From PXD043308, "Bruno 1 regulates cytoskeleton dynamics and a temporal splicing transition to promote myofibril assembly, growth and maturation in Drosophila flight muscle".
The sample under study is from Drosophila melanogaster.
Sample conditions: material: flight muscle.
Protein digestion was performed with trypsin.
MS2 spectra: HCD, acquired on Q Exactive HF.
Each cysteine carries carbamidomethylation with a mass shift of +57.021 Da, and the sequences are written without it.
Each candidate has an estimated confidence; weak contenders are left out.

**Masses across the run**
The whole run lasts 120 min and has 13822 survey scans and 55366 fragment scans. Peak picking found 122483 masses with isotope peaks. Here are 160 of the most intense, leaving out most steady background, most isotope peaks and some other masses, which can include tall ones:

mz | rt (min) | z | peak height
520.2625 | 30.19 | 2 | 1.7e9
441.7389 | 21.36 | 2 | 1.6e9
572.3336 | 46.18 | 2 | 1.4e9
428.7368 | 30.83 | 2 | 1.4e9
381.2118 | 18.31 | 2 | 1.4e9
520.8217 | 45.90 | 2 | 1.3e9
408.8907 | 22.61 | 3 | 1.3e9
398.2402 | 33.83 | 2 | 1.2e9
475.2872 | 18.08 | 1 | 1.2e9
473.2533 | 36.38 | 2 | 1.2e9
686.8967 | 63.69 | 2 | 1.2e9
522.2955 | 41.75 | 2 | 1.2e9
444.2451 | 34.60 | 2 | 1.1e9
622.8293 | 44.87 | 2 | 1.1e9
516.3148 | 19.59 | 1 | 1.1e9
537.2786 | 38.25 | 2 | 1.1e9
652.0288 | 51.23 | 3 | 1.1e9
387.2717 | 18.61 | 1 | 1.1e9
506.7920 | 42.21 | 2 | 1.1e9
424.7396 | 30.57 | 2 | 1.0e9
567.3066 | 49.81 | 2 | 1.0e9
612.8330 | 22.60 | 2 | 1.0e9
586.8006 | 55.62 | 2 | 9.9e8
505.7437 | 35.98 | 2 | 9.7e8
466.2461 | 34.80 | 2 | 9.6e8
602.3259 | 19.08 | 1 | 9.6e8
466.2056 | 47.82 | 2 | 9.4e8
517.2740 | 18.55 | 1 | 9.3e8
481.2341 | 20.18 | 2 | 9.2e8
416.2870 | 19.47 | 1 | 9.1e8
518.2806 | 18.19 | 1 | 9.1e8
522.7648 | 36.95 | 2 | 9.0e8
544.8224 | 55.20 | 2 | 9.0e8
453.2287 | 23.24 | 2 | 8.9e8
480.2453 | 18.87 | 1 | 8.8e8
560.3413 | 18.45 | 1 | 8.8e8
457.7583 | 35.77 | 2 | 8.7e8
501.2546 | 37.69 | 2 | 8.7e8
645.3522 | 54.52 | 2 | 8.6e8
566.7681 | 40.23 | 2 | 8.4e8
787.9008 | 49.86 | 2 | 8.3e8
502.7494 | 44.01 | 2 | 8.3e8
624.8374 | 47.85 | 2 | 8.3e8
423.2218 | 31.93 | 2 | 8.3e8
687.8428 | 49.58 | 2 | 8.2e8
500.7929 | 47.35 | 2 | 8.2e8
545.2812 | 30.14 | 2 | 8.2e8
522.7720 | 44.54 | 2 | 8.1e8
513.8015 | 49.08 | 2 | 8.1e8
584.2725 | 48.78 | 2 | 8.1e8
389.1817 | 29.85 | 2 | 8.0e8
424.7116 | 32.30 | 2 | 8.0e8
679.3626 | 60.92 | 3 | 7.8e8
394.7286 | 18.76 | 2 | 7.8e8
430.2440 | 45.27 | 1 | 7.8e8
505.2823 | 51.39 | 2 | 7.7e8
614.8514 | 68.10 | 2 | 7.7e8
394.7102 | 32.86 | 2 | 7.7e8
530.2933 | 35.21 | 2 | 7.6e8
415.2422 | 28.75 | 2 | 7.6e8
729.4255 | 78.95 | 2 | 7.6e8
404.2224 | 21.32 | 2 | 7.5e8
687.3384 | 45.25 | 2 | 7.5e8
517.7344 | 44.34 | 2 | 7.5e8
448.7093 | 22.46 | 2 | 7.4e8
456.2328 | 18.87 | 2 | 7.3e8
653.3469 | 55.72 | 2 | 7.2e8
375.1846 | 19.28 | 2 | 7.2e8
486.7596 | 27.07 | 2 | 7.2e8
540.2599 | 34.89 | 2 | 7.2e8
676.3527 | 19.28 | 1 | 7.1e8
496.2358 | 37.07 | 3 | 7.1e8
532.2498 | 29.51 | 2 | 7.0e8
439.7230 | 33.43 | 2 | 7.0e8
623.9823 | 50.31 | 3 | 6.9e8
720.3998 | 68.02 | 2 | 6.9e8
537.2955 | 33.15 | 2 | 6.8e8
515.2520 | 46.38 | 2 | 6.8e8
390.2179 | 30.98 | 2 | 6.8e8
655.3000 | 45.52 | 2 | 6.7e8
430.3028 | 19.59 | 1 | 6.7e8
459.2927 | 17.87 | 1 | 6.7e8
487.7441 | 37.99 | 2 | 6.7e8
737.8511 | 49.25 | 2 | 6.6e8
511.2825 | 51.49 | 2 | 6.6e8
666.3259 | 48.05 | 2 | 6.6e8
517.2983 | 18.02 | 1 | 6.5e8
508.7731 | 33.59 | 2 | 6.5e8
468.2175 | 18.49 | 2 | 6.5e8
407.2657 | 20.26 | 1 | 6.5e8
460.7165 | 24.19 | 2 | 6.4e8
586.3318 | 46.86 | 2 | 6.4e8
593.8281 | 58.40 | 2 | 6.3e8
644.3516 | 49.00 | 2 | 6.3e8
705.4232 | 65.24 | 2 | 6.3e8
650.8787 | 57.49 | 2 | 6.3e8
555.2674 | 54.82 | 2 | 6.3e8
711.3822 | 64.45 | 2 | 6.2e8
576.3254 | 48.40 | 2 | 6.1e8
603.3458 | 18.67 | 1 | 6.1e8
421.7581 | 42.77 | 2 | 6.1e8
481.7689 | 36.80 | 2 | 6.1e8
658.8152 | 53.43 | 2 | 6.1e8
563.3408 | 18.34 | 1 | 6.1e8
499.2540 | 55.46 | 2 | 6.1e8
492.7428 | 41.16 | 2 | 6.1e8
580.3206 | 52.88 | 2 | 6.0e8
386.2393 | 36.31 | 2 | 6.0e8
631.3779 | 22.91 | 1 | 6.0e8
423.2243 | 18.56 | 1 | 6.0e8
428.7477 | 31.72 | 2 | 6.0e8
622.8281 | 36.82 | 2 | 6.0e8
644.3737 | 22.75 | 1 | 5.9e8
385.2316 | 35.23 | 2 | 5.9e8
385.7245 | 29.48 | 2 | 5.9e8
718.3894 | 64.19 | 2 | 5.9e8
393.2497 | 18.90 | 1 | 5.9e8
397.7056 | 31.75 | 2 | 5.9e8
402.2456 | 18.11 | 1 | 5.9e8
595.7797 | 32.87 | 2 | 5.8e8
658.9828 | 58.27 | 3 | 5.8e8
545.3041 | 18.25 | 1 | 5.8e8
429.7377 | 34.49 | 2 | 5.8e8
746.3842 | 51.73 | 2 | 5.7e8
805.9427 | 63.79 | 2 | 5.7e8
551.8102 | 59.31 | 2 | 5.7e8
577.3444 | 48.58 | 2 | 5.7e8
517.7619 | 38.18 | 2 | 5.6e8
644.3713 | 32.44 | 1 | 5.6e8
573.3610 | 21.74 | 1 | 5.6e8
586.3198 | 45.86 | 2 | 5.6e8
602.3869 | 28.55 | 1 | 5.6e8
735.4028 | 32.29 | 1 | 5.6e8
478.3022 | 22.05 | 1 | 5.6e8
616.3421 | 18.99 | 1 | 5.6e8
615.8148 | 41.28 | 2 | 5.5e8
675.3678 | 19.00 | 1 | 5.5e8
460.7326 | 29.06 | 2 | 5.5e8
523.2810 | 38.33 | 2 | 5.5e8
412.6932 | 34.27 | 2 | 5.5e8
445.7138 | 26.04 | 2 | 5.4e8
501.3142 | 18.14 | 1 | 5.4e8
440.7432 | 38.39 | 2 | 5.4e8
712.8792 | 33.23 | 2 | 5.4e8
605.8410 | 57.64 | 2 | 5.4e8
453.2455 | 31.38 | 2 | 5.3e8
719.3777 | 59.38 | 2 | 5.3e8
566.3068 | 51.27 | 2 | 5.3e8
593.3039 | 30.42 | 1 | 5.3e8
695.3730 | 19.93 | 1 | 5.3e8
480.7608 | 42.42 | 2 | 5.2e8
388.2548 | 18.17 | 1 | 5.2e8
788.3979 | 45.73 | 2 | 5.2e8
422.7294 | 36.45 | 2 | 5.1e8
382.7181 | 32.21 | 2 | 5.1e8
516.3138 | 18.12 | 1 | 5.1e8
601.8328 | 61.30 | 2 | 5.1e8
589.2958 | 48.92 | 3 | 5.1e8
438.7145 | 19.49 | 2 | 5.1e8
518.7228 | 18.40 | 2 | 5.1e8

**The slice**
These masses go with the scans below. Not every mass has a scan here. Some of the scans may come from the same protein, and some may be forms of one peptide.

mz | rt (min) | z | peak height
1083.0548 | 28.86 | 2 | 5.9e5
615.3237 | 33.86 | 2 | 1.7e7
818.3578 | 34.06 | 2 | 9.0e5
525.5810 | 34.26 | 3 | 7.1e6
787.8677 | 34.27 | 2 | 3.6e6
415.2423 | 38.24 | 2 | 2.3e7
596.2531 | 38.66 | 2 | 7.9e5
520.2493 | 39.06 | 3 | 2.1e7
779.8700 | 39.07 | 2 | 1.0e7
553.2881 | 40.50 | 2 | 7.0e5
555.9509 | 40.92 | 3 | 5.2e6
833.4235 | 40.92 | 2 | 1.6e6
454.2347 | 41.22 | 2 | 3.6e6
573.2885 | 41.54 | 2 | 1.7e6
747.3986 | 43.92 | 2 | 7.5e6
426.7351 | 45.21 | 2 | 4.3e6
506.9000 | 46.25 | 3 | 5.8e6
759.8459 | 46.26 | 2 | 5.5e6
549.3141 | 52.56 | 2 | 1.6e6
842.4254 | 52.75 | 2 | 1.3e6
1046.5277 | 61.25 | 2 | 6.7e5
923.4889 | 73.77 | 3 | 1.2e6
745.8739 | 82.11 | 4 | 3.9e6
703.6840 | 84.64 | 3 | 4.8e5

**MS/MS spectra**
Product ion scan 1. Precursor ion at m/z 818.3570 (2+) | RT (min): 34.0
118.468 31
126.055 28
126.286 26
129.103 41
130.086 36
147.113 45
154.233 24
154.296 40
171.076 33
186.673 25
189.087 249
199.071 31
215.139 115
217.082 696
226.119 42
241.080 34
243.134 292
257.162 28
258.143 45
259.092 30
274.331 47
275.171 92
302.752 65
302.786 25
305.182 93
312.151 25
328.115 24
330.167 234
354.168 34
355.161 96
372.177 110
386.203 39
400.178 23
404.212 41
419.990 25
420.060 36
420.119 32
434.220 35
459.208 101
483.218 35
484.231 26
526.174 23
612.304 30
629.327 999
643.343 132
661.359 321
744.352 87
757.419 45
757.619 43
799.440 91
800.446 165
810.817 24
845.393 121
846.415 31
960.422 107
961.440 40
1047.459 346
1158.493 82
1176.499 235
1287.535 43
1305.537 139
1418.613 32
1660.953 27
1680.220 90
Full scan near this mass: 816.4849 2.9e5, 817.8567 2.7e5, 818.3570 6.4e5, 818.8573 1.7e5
Labelled peaks:
  129.103 y1-H2O
  130.086 y1-NH3
  147.113 y1
  189.087 a2
  199.071 b2-H2O
  215.139 int. EL-CO
  217.082 b2
  226.119 int. PQ
  241.080 int. EE-H2O
  243.134 int. EL
  257.162 y2-H2O
  258.143 y2-NH3
  259.092 int. EE
  275.171 y2
  312.151 b3-H2O
  330.167 b3
  354.168 int. ELE-H2O
  355.161 int. PQE
  372.177 int. ELE
  386.203 y3-H2O
  404.212 y3
  459.208 b4
  483.218 int. PQEQ
  612.304 y5-NH3
  629.327 y5
  744.352 y6
  845.393 y7
  960.422 y8
  1047.459 y9
  1158.493 y10-H2O
  1176.499 y10
  1287.535 y11-H2O
  1305.537 y11
  1418.613 y12
Assignment: SELEESDTDPQEQK picked at isotope +1 (confidence 99%)
Source protein: Basigin, isoform G (Bsg, Q7KTJ7)

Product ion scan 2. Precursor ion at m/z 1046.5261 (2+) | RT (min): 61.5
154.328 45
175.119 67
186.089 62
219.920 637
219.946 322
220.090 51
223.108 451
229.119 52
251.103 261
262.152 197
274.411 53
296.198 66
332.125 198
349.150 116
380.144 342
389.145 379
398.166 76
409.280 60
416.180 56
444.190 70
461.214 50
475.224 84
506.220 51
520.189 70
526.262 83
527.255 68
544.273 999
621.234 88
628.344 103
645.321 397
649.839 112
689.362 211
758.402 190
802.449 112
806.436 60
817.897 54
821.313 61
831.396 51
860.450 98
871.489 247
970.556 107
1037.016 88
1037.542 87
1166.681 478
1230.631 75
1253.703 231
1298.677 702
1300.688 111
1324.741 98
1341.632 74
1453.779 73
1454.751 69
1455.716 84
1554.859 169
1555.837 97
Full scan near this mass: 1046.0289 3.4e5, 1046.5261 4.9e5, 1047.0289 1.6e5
Labelled peaks:
  186.089 b2
  296.198 int. PVV
  332.125 b3-NH3
  349.150 b3
  389.145 b4-NH3
  398.166 int. PEGN
  409.280 int. PVVL
  520.189 b5-NH3
  526.262 y5-H2O
  527.255 y5-NH3
  544.273 y5
  621.234 b6-NH3
  645.321 y6
  758.402 y7
  821.313 b8-NH3
  871.489 y8
  970.556 y9
  1037.016 parent-H2O 2+
  1166.681 y11
  1253.703 y12
  1324.741 y13
  1453.779 y14
  1554.859 y15
Assignment: QGYGMTEASPVVLLTPEGNK picked at isotope +1 (confidence 99%)
Source protein: Luciferin 4-monooxygenase (pdgy, Q9VXZ8)

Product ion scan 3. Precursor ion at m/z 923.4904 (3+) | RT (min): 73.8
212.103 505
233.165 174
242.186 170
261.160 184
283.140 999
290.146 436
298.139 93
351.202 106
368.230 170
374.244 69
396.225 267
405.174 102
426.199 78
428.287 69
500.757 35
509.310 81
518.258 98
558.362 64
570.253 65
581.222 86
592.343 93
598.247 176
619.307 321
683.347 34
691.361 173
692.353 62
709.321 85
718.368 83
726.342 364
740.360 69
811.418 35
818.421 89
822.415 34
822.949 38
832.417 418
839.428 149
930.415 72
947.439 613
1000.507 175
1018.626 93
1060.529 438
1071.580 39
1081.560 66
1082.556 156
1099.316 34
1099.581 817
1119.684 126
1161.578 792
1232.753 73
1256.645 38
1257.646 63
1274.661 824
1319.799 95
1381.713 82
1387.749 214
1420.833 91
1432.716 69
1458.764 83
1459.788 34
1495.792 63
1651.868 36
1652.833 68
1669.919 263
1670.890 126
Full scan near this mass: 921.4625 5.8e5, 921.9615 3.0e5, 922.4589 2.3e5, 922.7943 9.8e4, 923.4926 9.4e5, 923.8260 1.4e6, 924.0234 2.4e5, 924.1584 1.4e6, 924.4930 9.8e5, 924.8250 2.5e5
Labelled peaks:
  212.103 int. PN
  233.165 a2
  242.186 int. LK
  261.160 b2
  283.140 int. PNA
  290.146 y2
  374.244 b3
  396.225 int. PNAI
  405.174 y3
  500.757 b9 2+
  509.310 int. PNAIL
  518.258 y4
  598.247 int. PDDNGV
  619.307 y5
  691.361 b13 2+
  718.368 y6
  832.417 y7
  930.415 y8-NH3
  947.439 y8
  1000.507 b9
  1060.529 y9
  1071.580 a10
  1081.560 b10-H2O
  1082.556 b10-NH3
  1099.581 b10
  1161.578 y10
  1256.645 y11-H2O
  1274.661 y11
  1381.713 b13
  1387.749 y12
  1651.868 y15-H2O
Assignment: FILKPDDNGVPNAILTLDNVTLDDR (confidence 99%)
Source protein: Basigin, isoform G (Bsg, Q7KTJ7)

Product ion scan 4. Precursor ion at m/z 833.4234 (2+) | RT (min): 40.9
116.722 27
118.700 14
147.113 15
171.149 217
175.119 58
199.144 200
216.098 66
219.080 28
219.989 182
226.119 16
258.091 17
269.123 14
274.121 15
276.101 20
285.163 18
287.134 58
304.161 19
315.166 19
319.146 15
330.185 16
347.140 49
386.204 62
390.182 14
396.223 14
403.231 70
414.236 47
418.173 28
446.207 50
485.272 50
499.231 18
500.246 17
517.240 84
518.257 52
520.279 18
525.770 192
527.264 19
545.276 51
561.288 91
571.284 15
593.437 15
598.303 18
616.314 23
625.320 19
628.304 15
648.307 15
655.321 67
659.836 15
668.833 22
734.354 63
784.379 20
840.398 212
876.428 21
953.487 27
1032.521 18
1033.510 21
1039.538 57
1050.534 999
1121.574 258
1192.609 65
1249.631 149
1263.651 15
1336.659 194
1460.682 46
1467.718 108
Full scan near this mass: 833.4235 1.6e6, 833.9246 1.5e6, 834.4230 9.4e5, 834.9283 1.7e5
Labelled peaks:
  171.149 a2
  175.119 y1
  199.144 b2
  216.098 int. SGA
  219.080 int. MS
  258.091 int. MSG-H2O
  276.101 int. MSG
  287.134 y2-NH3
  304.161 y2
  330.185 b3
  347.140 int. MSGA
  386.204 y3-NH3
  396.223 int. PIGQ
  403.231 y3
  500.246 y4-H2O
  518.257 y4
  525.770 y9 2+
  527.264 b6-H2O
  545.276 b6
  561.288 y10 2+
  598.303 b7-H2O
  616.314 b7
  625.320 y12 2+
  648.307 int. PIGQHD
  655.321 y5
  659.836 y13-H2O 2+
  668.833 y13 2+
  734.354 y14 2+
  840.398 y7
  953.487 y8
  1032.521 y9-H2O
  1033.510 y9-NH3
  1050.534 y9
  1121.574 y10
  1192.609 y11
  1249.631 y12
  1336.659 y13
  1467.718 y14
Assignment: VVMSGAAPIGQHDVER (confidence 99%)
Source protein: Luciferin 4-monooxygenase (pdgy, Q9VXZ8)

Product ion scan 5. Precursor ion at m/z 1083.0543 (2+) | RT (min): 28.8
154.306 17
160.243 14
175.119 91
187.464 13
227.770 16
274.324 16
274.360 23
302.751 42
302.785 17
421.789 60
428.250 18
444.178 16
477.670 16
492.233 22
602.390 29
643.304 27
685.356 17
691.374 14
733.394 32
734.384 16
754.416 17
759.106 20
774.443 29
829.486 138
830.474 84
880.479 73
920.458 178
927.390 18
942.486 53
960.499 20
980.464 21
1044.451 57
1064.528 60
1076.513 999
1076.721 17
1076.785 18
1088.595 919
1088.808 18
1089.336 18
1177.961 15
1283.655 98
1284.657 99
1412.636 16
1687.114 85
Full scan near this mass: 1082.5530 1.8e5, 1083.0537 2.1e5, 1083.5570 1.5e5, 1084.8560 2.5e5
Labelled peaks: no assignments
Assignment: none found

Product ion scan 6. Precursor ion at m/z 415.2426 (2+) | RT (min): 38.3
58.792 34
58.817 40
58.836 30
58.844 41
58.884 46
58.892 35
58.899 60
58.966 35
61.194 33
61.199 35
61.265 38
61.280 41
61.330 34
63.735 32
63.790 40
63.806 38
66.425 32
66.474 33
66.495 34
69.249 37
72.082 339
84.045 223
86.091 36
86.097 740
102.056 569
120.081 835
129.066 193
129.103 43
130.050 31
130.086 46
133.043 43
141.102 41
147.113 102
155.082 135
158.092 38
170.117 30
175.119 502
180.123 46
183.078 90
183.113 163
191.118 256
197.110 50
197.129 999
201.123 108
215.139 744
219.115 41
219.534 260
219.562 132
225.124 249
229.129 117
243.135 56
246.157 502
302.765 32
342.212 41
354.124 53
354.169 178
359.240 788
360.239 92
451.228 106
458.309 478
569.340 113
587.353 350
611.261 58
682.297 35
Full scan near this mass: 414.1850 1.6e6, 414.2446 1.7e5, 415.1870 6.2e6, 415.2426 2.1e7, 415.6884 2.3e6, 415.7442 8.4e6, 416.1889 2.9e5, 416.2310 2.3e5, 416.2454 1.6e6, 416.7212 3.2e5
Labelled peaks:
  72.082 V immonium
  84.045 E-H2O immonium
  86.097 L/I immonium
  102.056 a1
  158.092 y1-NH3
  175.119 y1
  215.139 a2
  225.124 b2-H2O
  229.129 y2-NH3
  243.135 b2
  246.157 y2
  342.212 y3-NH3
  354.169 b3-H2O
  359.240 y3
  458.309 y4
  569.340 y5-H2O
  587.353 y5
Assignment: EIEVIAR (confidence 99%)
Source protein: Basigin, isoform G (Bsg, Q7KTJ7)

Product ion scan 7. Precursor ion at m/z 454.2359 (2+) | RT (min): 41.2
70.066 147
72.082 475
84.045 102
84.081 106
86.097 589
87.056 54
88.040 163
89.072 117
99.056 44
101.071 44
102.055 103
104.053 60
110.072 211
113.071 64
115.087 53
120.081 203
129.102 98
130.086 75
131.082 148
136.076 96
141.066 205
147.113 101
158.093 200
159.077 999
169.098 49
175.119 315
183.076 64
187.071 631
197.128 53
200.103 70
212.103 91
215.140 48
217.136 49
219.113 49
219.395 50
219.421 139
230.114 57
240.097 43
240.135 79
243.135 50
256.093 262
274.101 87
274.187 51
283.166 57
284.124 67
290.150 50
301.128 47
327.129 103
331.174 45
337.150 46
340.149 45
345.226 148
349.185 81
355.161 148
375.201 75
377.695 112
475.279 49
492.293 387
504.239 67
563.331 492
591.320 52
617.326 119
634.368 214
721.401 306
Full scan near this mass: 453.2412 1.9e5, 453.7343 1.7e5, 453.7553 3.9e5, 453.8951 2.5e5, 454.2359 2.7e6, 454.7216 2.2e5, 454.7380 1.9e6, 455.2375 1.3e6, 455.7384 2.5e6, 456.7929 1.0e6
Labelled peaks:
  72.082 V immonium
  88.040 a1
  120.081 F immonium
  158.093 y1-NH3
  159.077 a2
  175.119 y1
  187.071 b2
  212.103 int. ASA-H2O
  219.113 int. AF
  230.114 int. ASA
  256.093 b3-H2O
  274.101 b3
  274.187 y2
  290.150 int. AAF
  327.129 b4-H2O
  345.226 y3
  492.293 y4
  563.331 y5
  634.368 y6
  721.401 y7
Assignment: DASAAFAVR (confidence 99%)
Source protein: Luciferin 4-monooxygenase (pdgy, Q9VXZ8)

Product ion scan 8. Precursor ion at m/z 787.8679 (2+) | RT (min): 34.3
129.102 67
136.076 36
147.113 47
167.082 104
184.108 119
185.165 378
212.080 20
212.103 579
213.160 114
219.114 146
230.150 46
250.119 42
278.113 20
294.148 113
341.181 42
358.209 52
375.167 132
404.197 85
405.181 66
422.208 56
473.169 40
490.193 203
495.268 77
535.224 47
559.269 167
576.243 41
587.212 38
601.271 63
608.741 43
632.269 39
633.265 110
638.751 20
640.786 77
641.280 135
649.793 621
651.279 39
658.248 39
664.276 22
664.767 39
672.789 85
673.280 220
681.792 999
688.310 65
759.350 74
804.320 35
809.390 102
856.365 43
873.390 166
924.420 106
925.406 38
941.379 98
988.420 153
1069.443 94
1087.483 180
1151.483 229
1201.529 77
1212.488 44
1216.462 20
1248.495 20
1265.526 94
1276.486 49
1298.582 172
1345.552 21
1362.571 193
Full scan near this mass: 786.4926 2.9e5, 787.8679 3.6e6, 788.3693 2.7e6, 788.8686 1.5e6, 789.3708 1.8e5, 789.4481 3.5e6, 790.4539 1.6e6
Labelled peaks:
  129.102 y1-H2O
  136.076 Y immonium
  147.113 y1
  184.108 int. PN-CO
  185.165 a2
  212.103 int. PN
  213.160 b2
  230.150 y2-CH4SO
  250.119 int. NY-CO
  278.113 int. NY
  294.148 y2
  358.209 y3-CH4SO
  375.167 int. PNY
  404.197 y3-H2O
  405.181 y3-NH3
  422.208 y3
  490.193 int. PNYD
  495.268 y4-CH4SO
  559.269 y4
  576.243 y9 2+
  633.265 y10 2+
  649.793 y11-CH4SO 2+
  672.789 y11-H2O 2+
  673.280 y11-NH3 2+
  681.792 y11 2+
  688.310 y5
  759.350 y6
  809.390 y7-CH4SO
  856.365 y7-NH3
  873.390 y7
  924.420 y8-CH4SO
  988.420 y8
  1087.483 y9-CH4SO
  1151.483 y9
  1201.529 y10-CH4SO
  1248.495 y10-NH3
  1265.526 y10
  1298.582 y11-CH4SO
  1345.552 y11-NH3
  1362.571 y11
Assignment: LVPNYDNAEHQM[Oxidation]K (confidence 99%)
Source protein: Basigin, isoform G (Bsg, Q7KTJ7)

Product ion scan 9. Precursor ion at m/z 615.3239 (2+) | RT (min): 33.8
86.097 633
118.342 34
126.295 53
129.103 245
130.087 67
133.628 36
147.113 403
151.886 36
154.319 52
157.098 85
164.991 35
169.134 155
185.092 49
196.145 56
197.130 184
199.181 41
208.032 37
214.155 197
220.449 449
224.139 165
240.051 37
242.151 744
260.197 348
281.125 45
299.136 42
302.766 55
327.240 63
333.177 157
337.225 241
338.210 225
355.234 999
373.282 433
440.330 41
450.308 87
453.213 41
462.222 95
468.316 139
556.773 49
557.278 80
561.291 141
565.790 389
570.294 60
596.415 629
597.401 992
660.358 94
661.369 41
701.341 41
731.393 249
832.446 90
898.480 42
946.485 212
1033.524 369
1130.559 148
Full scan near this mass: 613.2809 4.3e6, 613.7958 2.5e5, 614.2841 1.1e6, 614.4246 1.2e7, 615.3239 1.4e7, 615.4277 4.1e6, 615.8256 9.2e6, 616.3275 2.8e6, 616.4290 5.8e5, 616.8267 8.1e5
Labelled peaks:
  129.103 y1-H2O
  130.087 y1-NH3
  147.113 y1
  169.134 a2
  197.130 b2
  281.125 int. PSN-H2O
  299.136 int. PSN
  333.177 y3
  462.222 y4
  557.278 y11-NH3 2+
  561.291 y5
  565.790 y11 2+
  570.294 b6
  660.358 y6
  731.393 y7
  832.446 y8
  946.485 y9
  1033.524 y10
  1130.559 y11
Assignment: VPSNTAVVEGEK (confidence 99%)
Source protein: Basigin, isoform G (Bsg, Q7KTJ7)

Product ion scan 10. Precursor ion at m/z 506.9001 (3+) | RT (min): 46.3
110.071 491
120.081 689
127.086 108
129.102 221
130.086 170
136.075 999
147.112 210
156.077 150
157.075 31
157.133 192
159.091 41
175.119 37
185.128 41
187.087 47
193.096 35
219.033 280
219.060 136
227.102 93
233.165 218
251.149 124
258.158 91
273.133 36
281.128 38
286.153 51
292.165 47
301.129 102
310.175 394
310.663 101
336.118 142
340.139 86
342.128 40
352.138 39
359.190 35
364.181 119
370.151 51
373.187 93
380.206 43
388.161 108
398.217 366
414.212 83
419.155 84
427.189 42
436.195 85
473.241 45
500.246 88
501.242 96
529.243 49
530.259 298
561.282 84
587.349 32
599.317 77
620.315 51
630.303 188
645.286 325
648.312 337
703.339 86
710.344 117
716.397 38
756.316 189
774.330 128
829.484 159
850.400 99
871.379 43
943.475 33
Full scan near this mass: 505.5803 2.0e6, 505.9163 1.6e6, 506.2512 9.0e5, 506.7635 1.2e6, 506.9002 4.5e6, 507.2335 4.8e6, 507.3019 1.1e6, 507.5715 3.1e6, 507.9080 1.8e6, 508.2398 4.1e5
Labelled peaks:
  110.071 H immonium
  120.081 F immonium
  129.102 y1-H2O
  130.086 y1-NH3
  136.075 Y immonium
  147.112 y1
  227.102 int. PE
  233.165 a2
  251.149 int. LH
  273.133 int. HY-CO
  292.165 y2-H2O
  301.129 int. HY
  310.175 y2
  336.118 int. DGY
  342.128 int. PED
  364.181 b6-H2O 2+
  370.151 int. HYS-H2O
  373.187 b6 2+
  380.206 b3-H2O
  388.161 int. HYS
  398.217 b3
  414.212 int. LHY
  427.189 y7-H2O 2+
  436.195 y7 2+
  473.241 y3
  501.242 int. LHYS
  530.259 y4
  561.282 b4
  620.315 a5
  630.303 b5-H2O
  645.286 y5
  648.312 b5
  756.316 y6-H2O
  774.330 y6
  871.379 y7
Assignment: FLHYSPEDGYYK (confidence 99%)
Source protein: Luciferin 4-monooxygenase (pdgy, Q9VXZ8)

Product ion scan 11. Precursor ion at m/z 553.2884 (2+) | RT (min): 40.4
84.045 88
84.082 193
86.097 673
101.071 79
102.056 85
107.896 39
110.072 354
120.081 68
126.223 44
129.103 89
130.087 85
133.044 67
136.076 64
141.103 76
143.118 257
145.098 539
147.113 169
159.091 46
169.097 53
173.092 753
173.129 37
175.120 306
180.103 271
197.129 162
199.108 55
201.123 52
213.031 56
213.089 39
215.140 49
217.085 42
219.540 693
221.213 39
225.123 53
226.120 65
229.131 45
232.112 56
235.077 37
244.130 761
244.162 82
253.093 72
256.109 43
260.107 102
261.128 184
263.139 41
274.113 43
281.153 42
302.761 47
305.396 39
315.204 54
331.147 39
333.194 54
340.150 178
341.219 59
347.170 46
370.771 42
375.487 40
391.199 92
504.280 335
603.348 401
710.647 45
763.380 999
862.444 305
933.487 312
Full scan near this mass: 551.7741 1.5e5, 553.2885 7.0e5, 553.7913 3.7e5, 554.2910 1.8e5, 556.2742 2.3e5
Labelled peaks:
  86.097 L/I immonium
  133.044 C(cam) immonium
  145.098 a2
  173.092 b2
  175.120 y1
  197.129 int. IT-H2O
  215.140 int. IT
  226.120 b3-H2O
  232.112 int. VC-CO
  244.130 b3
  260.107 int. VC
  331.147 int. AVC
  391.199 y3
  504.280 y4
  603.348 y5
  763.380 y6
  862.444 y7
  933.487 y8
Assignment: TAAVCVITDR (confidence 99%)
Source protein: Luciferin 4-monooxygenase (pdgy, Q9VXZ8)

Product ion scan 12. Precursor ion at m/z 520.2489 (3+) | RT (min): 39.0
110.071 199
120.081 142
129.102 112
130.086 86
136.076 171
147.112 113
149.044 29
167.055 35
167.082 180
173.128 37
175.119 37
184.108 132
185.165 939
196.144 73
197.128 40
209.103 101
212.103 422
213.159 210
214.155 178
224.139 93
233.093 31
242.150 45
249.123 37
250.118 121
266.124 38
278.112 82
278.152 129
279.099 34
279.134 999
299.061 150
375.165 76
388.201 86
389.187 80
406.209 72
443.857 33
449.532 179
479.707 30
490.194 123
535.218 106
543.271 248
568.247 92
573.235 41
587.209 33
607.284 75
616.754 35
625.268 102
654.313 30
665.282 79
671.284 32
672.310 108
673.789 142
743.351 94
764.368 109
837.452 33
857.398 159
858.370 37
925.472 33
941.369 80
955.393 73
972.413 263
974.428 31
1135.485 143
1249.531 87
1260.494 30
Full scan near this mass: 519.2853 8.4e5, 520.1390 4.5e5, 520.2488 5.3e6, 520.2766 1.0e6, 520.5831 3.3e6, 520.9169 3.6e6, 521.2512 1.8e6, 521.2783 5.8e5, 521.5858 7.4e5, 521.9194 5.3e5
Against scan 8, this peptide measures about 16.00 Da lighter. Shared peaks include that scan's b2 and y1. Moved by the same mass: scan 8's y2 to 278.152, y3 to 406.209, y4 to 543.271, y5 to 672.310, y6 to 743.351.
Labelled peaks:
  110.071 H immonium
  129.102 y1-H2O
  130.086 y1-NH3
  136.076 Y immonium
  147.112 y1
  184.108 int. PN-CO
  185.165 a2
  197.128 int. VP
  212.103 int. PN
  213.159 b2
  250.118 int. NY-CO
  266.124 int. HQ
  278.112 int. NY
  278.152 y2
  279.099 int. YD
  375.165 int. PNY
  388.201 y3-H2O
  389.187 y3-NH3
  406.209 y3
  449.532 y11 3+
  490.194 int. PNYD
  543.271 y4
  568.247 y9 2+
  616.754 y10-NH3 2+
  625.268 y10 2+
  654.313 y5-H2O
  665.282 y11-NH3 2+
  672.310 y5
  673.789 y11 2+
  743.351 y6
  857.398 y7
  955.393 y8-NH3
  972.413 y8
  1135.485 y9
  1249.531 y10
Assignment: LVPNYDNAEHQMK (confidence 99%)
Source protein: Basigin, isoform G (Bsg, Q7KTJ7)

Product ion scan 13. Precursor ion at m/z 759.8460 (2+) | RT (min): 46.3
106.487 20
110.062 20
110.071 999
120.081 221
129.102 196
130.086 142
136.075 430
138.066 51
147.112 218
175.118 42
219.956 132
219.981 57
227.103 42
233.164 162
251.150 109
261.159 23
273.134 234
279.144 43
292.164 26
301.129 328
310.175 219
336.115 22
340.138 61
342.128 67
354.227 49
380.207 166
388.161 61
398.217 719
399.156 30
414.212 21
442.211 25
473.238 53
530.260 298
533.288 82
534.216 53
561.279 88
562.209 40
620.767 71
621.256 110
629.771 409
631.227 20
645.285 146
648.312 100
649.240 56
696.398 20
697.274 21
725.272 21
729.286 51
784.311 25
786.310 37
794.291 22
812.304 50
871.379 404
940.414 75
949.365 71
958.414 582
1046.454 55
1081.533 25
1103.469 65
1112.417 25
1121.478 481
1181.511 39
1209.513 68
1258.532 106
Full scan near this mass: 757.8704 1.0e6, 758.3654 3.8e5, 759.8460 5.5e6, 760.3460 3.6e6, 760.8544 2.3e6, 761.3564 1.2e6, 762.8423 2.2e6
Same neutral mass as scan 10, in a different charge state and at about the same time. The peaks in common include scan 10's b4, b5, y1, y2, y3, y4, y5 and y7.
Labelled peaks:
  110.071 H immonium
  120.081 F immonium
  129.102 y1-H2O
  130.086 y1-NH3
  136.075 Y immonium
  147.112 y1
  227.103 int. PE
  233.164 a2
  251.150 int. LH
  261.159 b2
  273.134 int. HY-CO
  292.164 y2-H2O
  301.129 int. HY
  310.175 y2
  336.115 int. DGY
  342.128 int. PED
  380.207 b3-H2O
  388.161 int. HYS
  398.217 b3
  414.212 int. LHY
  473.238 y3
  530.260 y4
  533.288 a4
  561.279 b4
  562.209 int. PEDGY
  620.767 y10-H2O 2+
  621.256 y10-NH3 2+
  629.771 y10 2+
  645.285 y5
  648.312 b5
  725.272 int. PEDGYY
  871.379 y7
  958.414 y8
  1046.454 b9
  1103.469 y9-H2O
  1121.478 y9
  1209.513 b10
  1258.532 y10
Assignment: FLHYSPEDGYYK (confidence 99%)
Source protein: Luciferin 4-monooxygenase (pdgy, Q9VXZ8)

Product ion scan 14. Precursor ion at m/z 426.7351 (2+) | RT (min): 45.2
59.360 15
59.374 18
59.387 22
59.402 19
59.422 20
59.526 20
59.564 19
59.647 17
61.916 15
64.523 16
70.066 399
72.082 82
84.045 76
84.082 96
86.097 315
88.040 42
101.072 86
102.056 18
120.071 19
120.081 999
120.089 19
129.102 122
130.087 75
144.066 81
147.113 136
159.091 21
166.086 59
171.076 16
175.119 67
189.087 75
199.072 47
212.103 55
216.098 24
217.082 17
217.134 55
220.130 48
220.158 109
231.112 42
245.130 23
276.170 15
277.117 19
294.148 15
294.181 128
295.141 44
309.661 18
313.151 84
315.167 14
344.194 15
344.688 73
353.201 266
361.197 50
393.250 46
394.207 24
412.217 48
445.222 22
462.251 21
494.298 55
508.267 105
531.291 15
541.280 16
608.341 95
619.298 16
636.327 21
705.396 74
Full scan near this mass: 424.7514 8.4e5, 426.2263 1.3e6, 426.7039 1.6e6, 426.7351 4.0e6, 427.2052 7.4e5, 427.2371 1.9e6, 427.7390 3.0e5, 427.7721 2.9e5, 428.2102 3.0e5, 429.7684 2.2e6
Labelled peaks:
  70.066 P immonium
  72.082 V immonium
  84.082 K-NH3 immonium
  120.081 F immonium
  129.102 y1-H2O
  130.087 y1-NH3
  147.113 y1
  212.103 int. PN
  216.098 int. NT
  217.134 a2
  245.130 b2
  276.170 y2-H2O
  294.181 y2
  295.141 int. PNT-H2O
  313.151 int. PNT
  315.167 int. NTV
  344.194 y6-H2O 2+
  344.688 y6-NH3 2+
  353.201 y6 2+
  393.250 y3
  412.217 int. PNTV
  494.298 y4
  541.280 b5-H2O
  608.341 y5
  705.396 y6
Assignment: FPNTVFK (confidence 99%)
Source protein: Luciferin 4-monooxygenase (pdgy, Q9VXZ8)

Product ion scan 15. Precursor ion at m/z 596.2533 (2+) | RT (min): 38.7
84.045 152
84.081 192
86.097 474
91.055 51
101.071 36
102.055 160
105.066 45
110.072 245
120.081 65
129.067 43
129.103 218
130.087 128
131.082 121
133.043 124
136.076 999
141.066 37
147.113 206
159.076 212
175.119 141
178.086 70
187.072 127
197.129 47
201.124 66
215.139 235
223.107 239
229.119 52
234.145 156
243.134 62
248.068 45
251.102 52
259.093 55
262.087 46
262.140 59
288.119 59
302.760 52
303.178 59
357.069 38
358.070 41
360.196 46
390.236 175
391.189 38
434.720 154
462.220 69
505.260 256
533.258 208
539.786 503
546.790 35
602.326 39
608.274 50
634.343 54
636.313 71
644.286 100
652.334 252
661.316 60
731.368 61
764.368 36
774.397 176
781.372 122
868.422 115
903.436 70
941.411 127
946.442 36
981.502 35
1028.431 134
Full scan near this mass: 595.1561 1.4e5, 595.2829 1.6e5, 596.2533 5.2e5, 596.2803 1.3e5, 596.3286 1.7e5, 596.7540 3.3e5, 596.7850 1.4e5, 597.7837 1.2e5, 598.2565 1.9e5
Labelled peaks:
  84.045 E-H2O immonium
  84.081 K-NH3 immonium
  102.055 E immonium
  120.081 F immonium
  129.103 y1-H2O
  130.087 y1-NH3
  133.043 C(cam) immonium
  136.076 Y immonium
  147.113 y1
  223.107 a2
  234.145 y2
  251.102 b2
  390.236 y4
  391.189 y7 2+
  505.260 y5
  652.334 y6
  781.372 y7
  941.411 y8
  1028.431 y9
Assignment: YSCEFDGVSK (confidence 99%)
Source protein: Basigin, isoform G (Bsg, Q7KTJ7)
Probably co-isolated: TGEELQAAEDK/2 at m/z 595.78, with b2 159.076, y2 262.140, b3 288.119, y4 462.220, y5 533.258, y6 661.316, y7 774.397, y8 903.436

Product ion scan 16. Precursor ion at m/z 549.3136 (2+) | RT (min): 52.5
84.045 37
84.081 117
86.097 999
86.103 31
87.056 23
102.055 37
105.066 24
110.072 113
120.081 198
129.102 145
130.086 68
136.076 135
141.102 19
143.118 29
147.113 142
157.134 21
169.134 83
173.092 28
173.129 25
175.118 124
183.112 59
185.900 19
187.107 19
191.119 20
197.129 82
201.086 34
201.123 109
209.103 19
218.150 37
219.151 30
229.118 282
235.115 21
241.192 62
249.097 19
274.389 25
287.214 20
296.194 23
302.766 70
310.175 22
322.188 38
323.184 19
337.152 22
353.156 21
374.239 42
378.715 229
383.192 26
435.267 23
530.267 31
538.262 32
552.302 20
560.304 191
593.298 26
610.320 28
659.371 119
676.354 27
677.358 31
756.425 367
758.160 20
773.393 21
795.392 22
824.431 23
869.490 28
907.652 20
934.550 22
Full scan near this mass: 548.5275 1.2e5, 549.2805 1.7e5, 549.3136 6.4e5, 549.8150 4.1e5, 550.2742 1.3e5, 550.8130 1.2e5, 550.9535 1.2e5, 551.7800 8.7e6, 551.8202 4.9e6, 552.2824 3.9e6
Labelled peaks:
  84.045 E-H2O immonium
  84.081 K-NH3 immonium
  86.097 L/I immonium
  87.056 N immonium
  102.055 E immonium
  129.102 y1-H2O
  130.086 y1-NH3
  147.113 y1
  169.134 int. PV-CO
  197.129 int. PV
  201.123 a2
  229.118 b2
  374.239 y3
  378.715 y7 2+
  383.192 int. PVGE
  560.304 y5
  610.320 int. PVGENL
  659.371 y6
  756.425 y7
Assignment: LDLPVGENLK (confidence 99%)
Source protein: GH11762p (Dmel\CG9512, Q9VY05)

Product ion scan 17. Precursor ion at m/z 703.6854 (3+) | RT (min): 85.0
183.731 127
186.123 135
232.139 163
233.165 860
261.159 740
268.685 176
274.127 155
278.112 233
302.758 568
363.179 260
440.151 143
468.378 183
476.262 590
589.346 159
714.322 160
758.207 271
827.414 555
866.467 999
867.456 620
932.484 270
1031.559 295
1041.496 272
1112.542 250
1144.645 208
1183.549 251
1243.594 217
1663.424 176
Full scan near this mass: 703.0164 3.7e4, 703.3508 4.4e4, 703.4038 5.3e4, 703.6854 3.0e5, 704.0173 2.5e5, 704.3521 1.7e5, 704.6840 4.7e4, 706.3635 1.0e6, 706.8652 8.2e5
Labelled peaks:
  232.139 y2
  278.112 int. YN
  363.179 y3
  476.262 y4
  589.346 y5
  714.322 b6
  827.414 b7
  866.467 y7
  1041.496 b9
  1112.542 b10
  1183.549 y10
  1243.594 b11
Assignment: KPTEEELVDAMYNLLMGR (confidence 99%)
Source protein: GH11762p (Dmel\CG9512, Q9VY05)

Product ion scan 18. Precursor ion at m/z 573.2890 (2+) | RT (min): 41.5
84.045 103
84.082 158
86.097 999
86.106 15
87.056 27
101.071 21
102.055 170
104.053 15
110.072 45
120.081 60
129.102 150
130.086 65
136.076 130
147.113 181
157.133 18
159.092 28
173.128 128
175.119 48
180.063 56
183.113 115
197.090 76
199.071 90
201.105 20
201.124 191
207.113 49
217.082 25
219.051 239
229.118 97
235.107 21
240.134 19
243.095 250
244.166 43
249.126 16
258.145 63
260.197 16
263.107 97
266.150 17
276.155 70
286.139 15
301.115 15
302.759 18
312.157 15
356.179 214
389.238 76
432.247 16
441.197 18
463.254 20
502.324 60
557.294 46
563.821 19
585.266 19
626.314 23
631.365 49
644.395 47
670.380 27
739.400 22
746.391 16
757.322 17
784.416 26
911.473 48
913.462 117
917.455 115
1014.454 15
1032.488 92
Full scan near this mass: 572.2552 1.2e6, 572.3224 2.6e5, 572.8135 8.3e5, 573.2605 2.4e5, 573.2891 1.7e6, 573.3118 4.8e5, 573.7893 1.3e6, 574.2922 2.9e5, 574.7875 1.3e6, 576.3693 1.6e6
Labelled peaks:
  84.045 E-H2O immonium
  84.082 K-NH3 immonium
  86.097 L/I immonium
  87.056 N immonium
  102.055 E immonium
  129.102 y1-H2O
  130.086 y1-NH3
  147.113 y1
  201.124 a2
  229.118 b2
  258.145 a3
  276.155 y2
  286.139 b3
  389.238 y3
  502.324 y4
  631.365 y5
  746.391 y6
  917.455 y8
  1032.488 y9
Assignment: LDGNDELLEK (confidence 99%)
Source protein: Signal recognition particle 54 kDa protein (Srp54k, Q8T3P8)

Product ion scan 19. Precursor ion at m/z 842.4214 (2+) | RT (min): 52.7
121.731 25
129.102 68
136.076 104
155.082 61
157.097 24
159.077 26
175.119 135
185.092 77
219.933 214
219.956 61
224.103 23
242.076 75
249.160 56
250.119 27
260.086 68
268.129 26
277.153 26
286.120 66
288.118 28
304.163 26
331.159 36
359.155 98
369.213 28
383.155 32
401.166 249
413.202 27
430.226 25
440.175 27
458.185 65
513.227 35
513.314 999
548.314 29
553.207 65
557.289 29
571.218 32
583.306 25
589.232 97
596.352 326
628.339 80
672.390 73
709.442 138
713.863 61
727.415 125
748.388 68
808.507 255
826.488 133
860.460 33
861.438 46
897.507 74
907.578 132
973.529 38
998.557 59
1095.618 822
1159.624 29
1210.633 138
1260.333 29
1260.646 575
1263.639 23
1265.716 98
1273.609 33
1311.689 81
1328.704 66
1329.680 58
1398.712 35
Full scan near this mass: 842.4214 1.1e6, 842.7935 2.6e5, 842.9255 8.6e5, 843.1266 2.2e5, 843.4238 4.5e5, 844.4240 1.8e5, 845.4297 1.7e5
Labelled peaks:
  155.082 int. GP
  157.097 int. PS-CO
  175.119 y1
  185.092 int. PS
  286.120 b3
  369.213 int. PTAV
  401.166 int. PSTD
  513.314 y4
  548.314 y10 2+
  571.218 b6-H2O
  583.306 int. PTAVVD
  589.232 b6
  628.339 y5
  727.415 y6
  748.388 y14 2+
  826.488 y7
  897.507 y8
  998.557 y9
  1095.618 y10
  1210.633 y11
  1311.689 y12
  1398.712 y13
Assignment: MGPSTDPTAVVDPQLR (confidence 99%)
Source protein: GH11762p (Dmel\CG9512, Q9VY05)

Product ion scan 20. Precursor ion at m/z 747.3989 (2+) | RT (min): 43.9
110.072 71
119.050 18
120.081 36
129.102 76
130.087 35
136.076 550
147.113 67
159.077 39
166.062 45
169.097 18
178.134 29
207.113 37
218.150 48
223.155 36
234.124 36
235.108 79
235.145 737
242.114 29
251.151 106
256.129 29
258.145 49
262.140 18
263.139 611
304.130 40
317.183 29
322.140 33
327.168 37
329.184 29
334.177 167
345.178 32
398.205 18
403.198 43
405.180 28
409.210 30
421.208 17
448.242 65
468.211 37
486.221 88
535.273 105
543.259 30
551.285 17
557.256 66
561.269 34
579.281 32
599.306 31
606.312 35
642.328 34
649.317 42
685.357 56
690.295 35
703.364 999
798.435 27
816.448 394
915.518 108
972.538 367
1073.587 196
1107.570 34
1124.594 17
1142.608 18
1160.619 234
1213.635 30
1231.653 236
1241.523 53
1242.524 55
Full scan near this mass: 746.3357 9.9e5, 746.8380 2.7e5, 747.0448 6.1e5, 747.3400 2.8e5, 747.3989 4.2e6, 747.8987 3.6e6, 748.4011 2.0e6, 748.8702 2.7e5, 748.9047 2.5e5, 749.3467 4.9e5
Labelled peaks:
  129.102 y1-H2O
  130.087 y1-NH3
  136.076 Y immonium
  147.113 y1
  159.077 int. AS
  169.097 int. PA
  207.113 int. YA-CO
  218.150 y2
  235.108 int. YA
  235.145 a2
  256.129 int. PAS
  258.145 int. TGV
  263.139 b2
  304.130 int. YAS-H2O
  322.140 int. YAS
  329.184 y3-H2O
  334.177 b3
  345.178 int. STGV
  403.198 b4-H2O
  421.208 b4
  448.242 y4
  486.221 int. PASTE
  535.273 y5
  551.285 a6
  557.256 int. PASTEA
  561.269 b6-H2O
  579.281 b6
  606.312 y6
  685.357 y7-H2O
  703.364 y7
  798.435 y8-H2O
  816.448 y8
  915.518 y9
  972.538 y10
  1073.587 y11
  1142.608 y12-H2O
  1160.619 y12
  1213.635 y13-H2O
  1231.653 y13
Assignment: VYASTGVLPASTEAK (confidence 99%)
Source protein: Luciferin 4-monooxygenase (pdgy, Q9VXZ8)

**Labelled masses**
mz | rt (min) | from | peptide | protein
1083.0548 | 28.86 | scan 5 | unlabelled | -
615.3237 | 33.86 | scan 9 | VPSNTAVVEGEK | Bsg
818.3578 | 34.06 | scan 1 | SELEESDTDPQEQK picked at isotope +1 | Bsg
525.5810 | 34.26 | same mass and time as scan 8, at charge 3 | LVPNYDNAEHQM[Oxidation]K | Bsg
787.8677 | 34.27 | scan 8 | LVPNYDNAEHQM[Oxidation]K | Bsg
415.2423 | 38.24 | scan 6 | EIEVIAR | Bsg
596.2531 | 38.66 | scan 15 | YSCEFDGVSK | Bsg
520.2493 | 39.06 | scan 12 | LVPNYDNAEHQMK | Bsg
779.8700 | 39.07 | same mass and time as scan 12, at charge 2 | LVPNYDNAEHQMK | Bsg
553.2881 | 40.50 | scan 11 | TAAVCVITDR | pdgy
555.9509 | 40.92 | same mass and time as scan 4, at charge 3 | VVMSGAAPIGQHDVER | pdgy
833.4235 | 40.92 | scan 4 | VVMSGAAPIGQHDVER | pdgy
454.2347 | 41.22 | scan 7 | DASAAFAVR | pdgy
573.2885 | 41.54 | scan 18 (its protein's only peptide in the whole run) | LDGNDELLEK | Srp54k (rests on one peptide)
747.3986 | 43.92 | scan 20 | VYASTGVLPASTEAK | pdgy
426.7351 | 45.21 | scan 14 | FPNTVFK | pdgy
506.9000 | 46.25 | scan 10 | FLHYSPEDGYYK | pdgy
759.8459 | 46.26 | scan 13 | FLHYSPEDGYYK | pdgy
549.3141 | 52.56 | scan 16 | LDLPVGENLK | GH11762p (Q9VY05)
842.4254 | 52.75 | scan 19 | MGPSTDPTAVVDPQLR | GH11762p (Q9VY05)
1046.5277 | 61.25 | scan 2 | QGYGMTEASPVVLLTPEGNK picked at isotope +1 | pdgy
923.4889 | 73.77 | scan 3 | FILKPDDNGVPNAILTLDNVTLDDR | Bsg
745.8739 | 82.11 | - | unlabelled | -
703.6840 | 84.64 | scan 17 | KPTEEELVDAMYNLLMGR | GH11762p (Q9VY05)

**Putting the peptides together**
- Scans 1, 3, 6, 8, 9, 12 and 15: 6 peptides of Basigin, isoform G (Bsg, Q7KTJ7). These scans cover residues 402-414, 478-494, 499-510, 540-564 and 628-641 of its 648 residues.
- Scans 2, 4, 7, 10, 11, 13, 14 and 20: 7 peptides of Luciferin 4-monooxygenase (pdgy, Q9VXZ8). These scans cover residues 52-63, 92-101, 110-118, 365-380 and 385-426 of its 597 residues.
- Scans 16, 17 and 19: 3 peptides of GH11762p (Dmel\CG9512, Q9VY05). These scans cover residues 341-350, 368-385 and 558-573 of its 623 residues.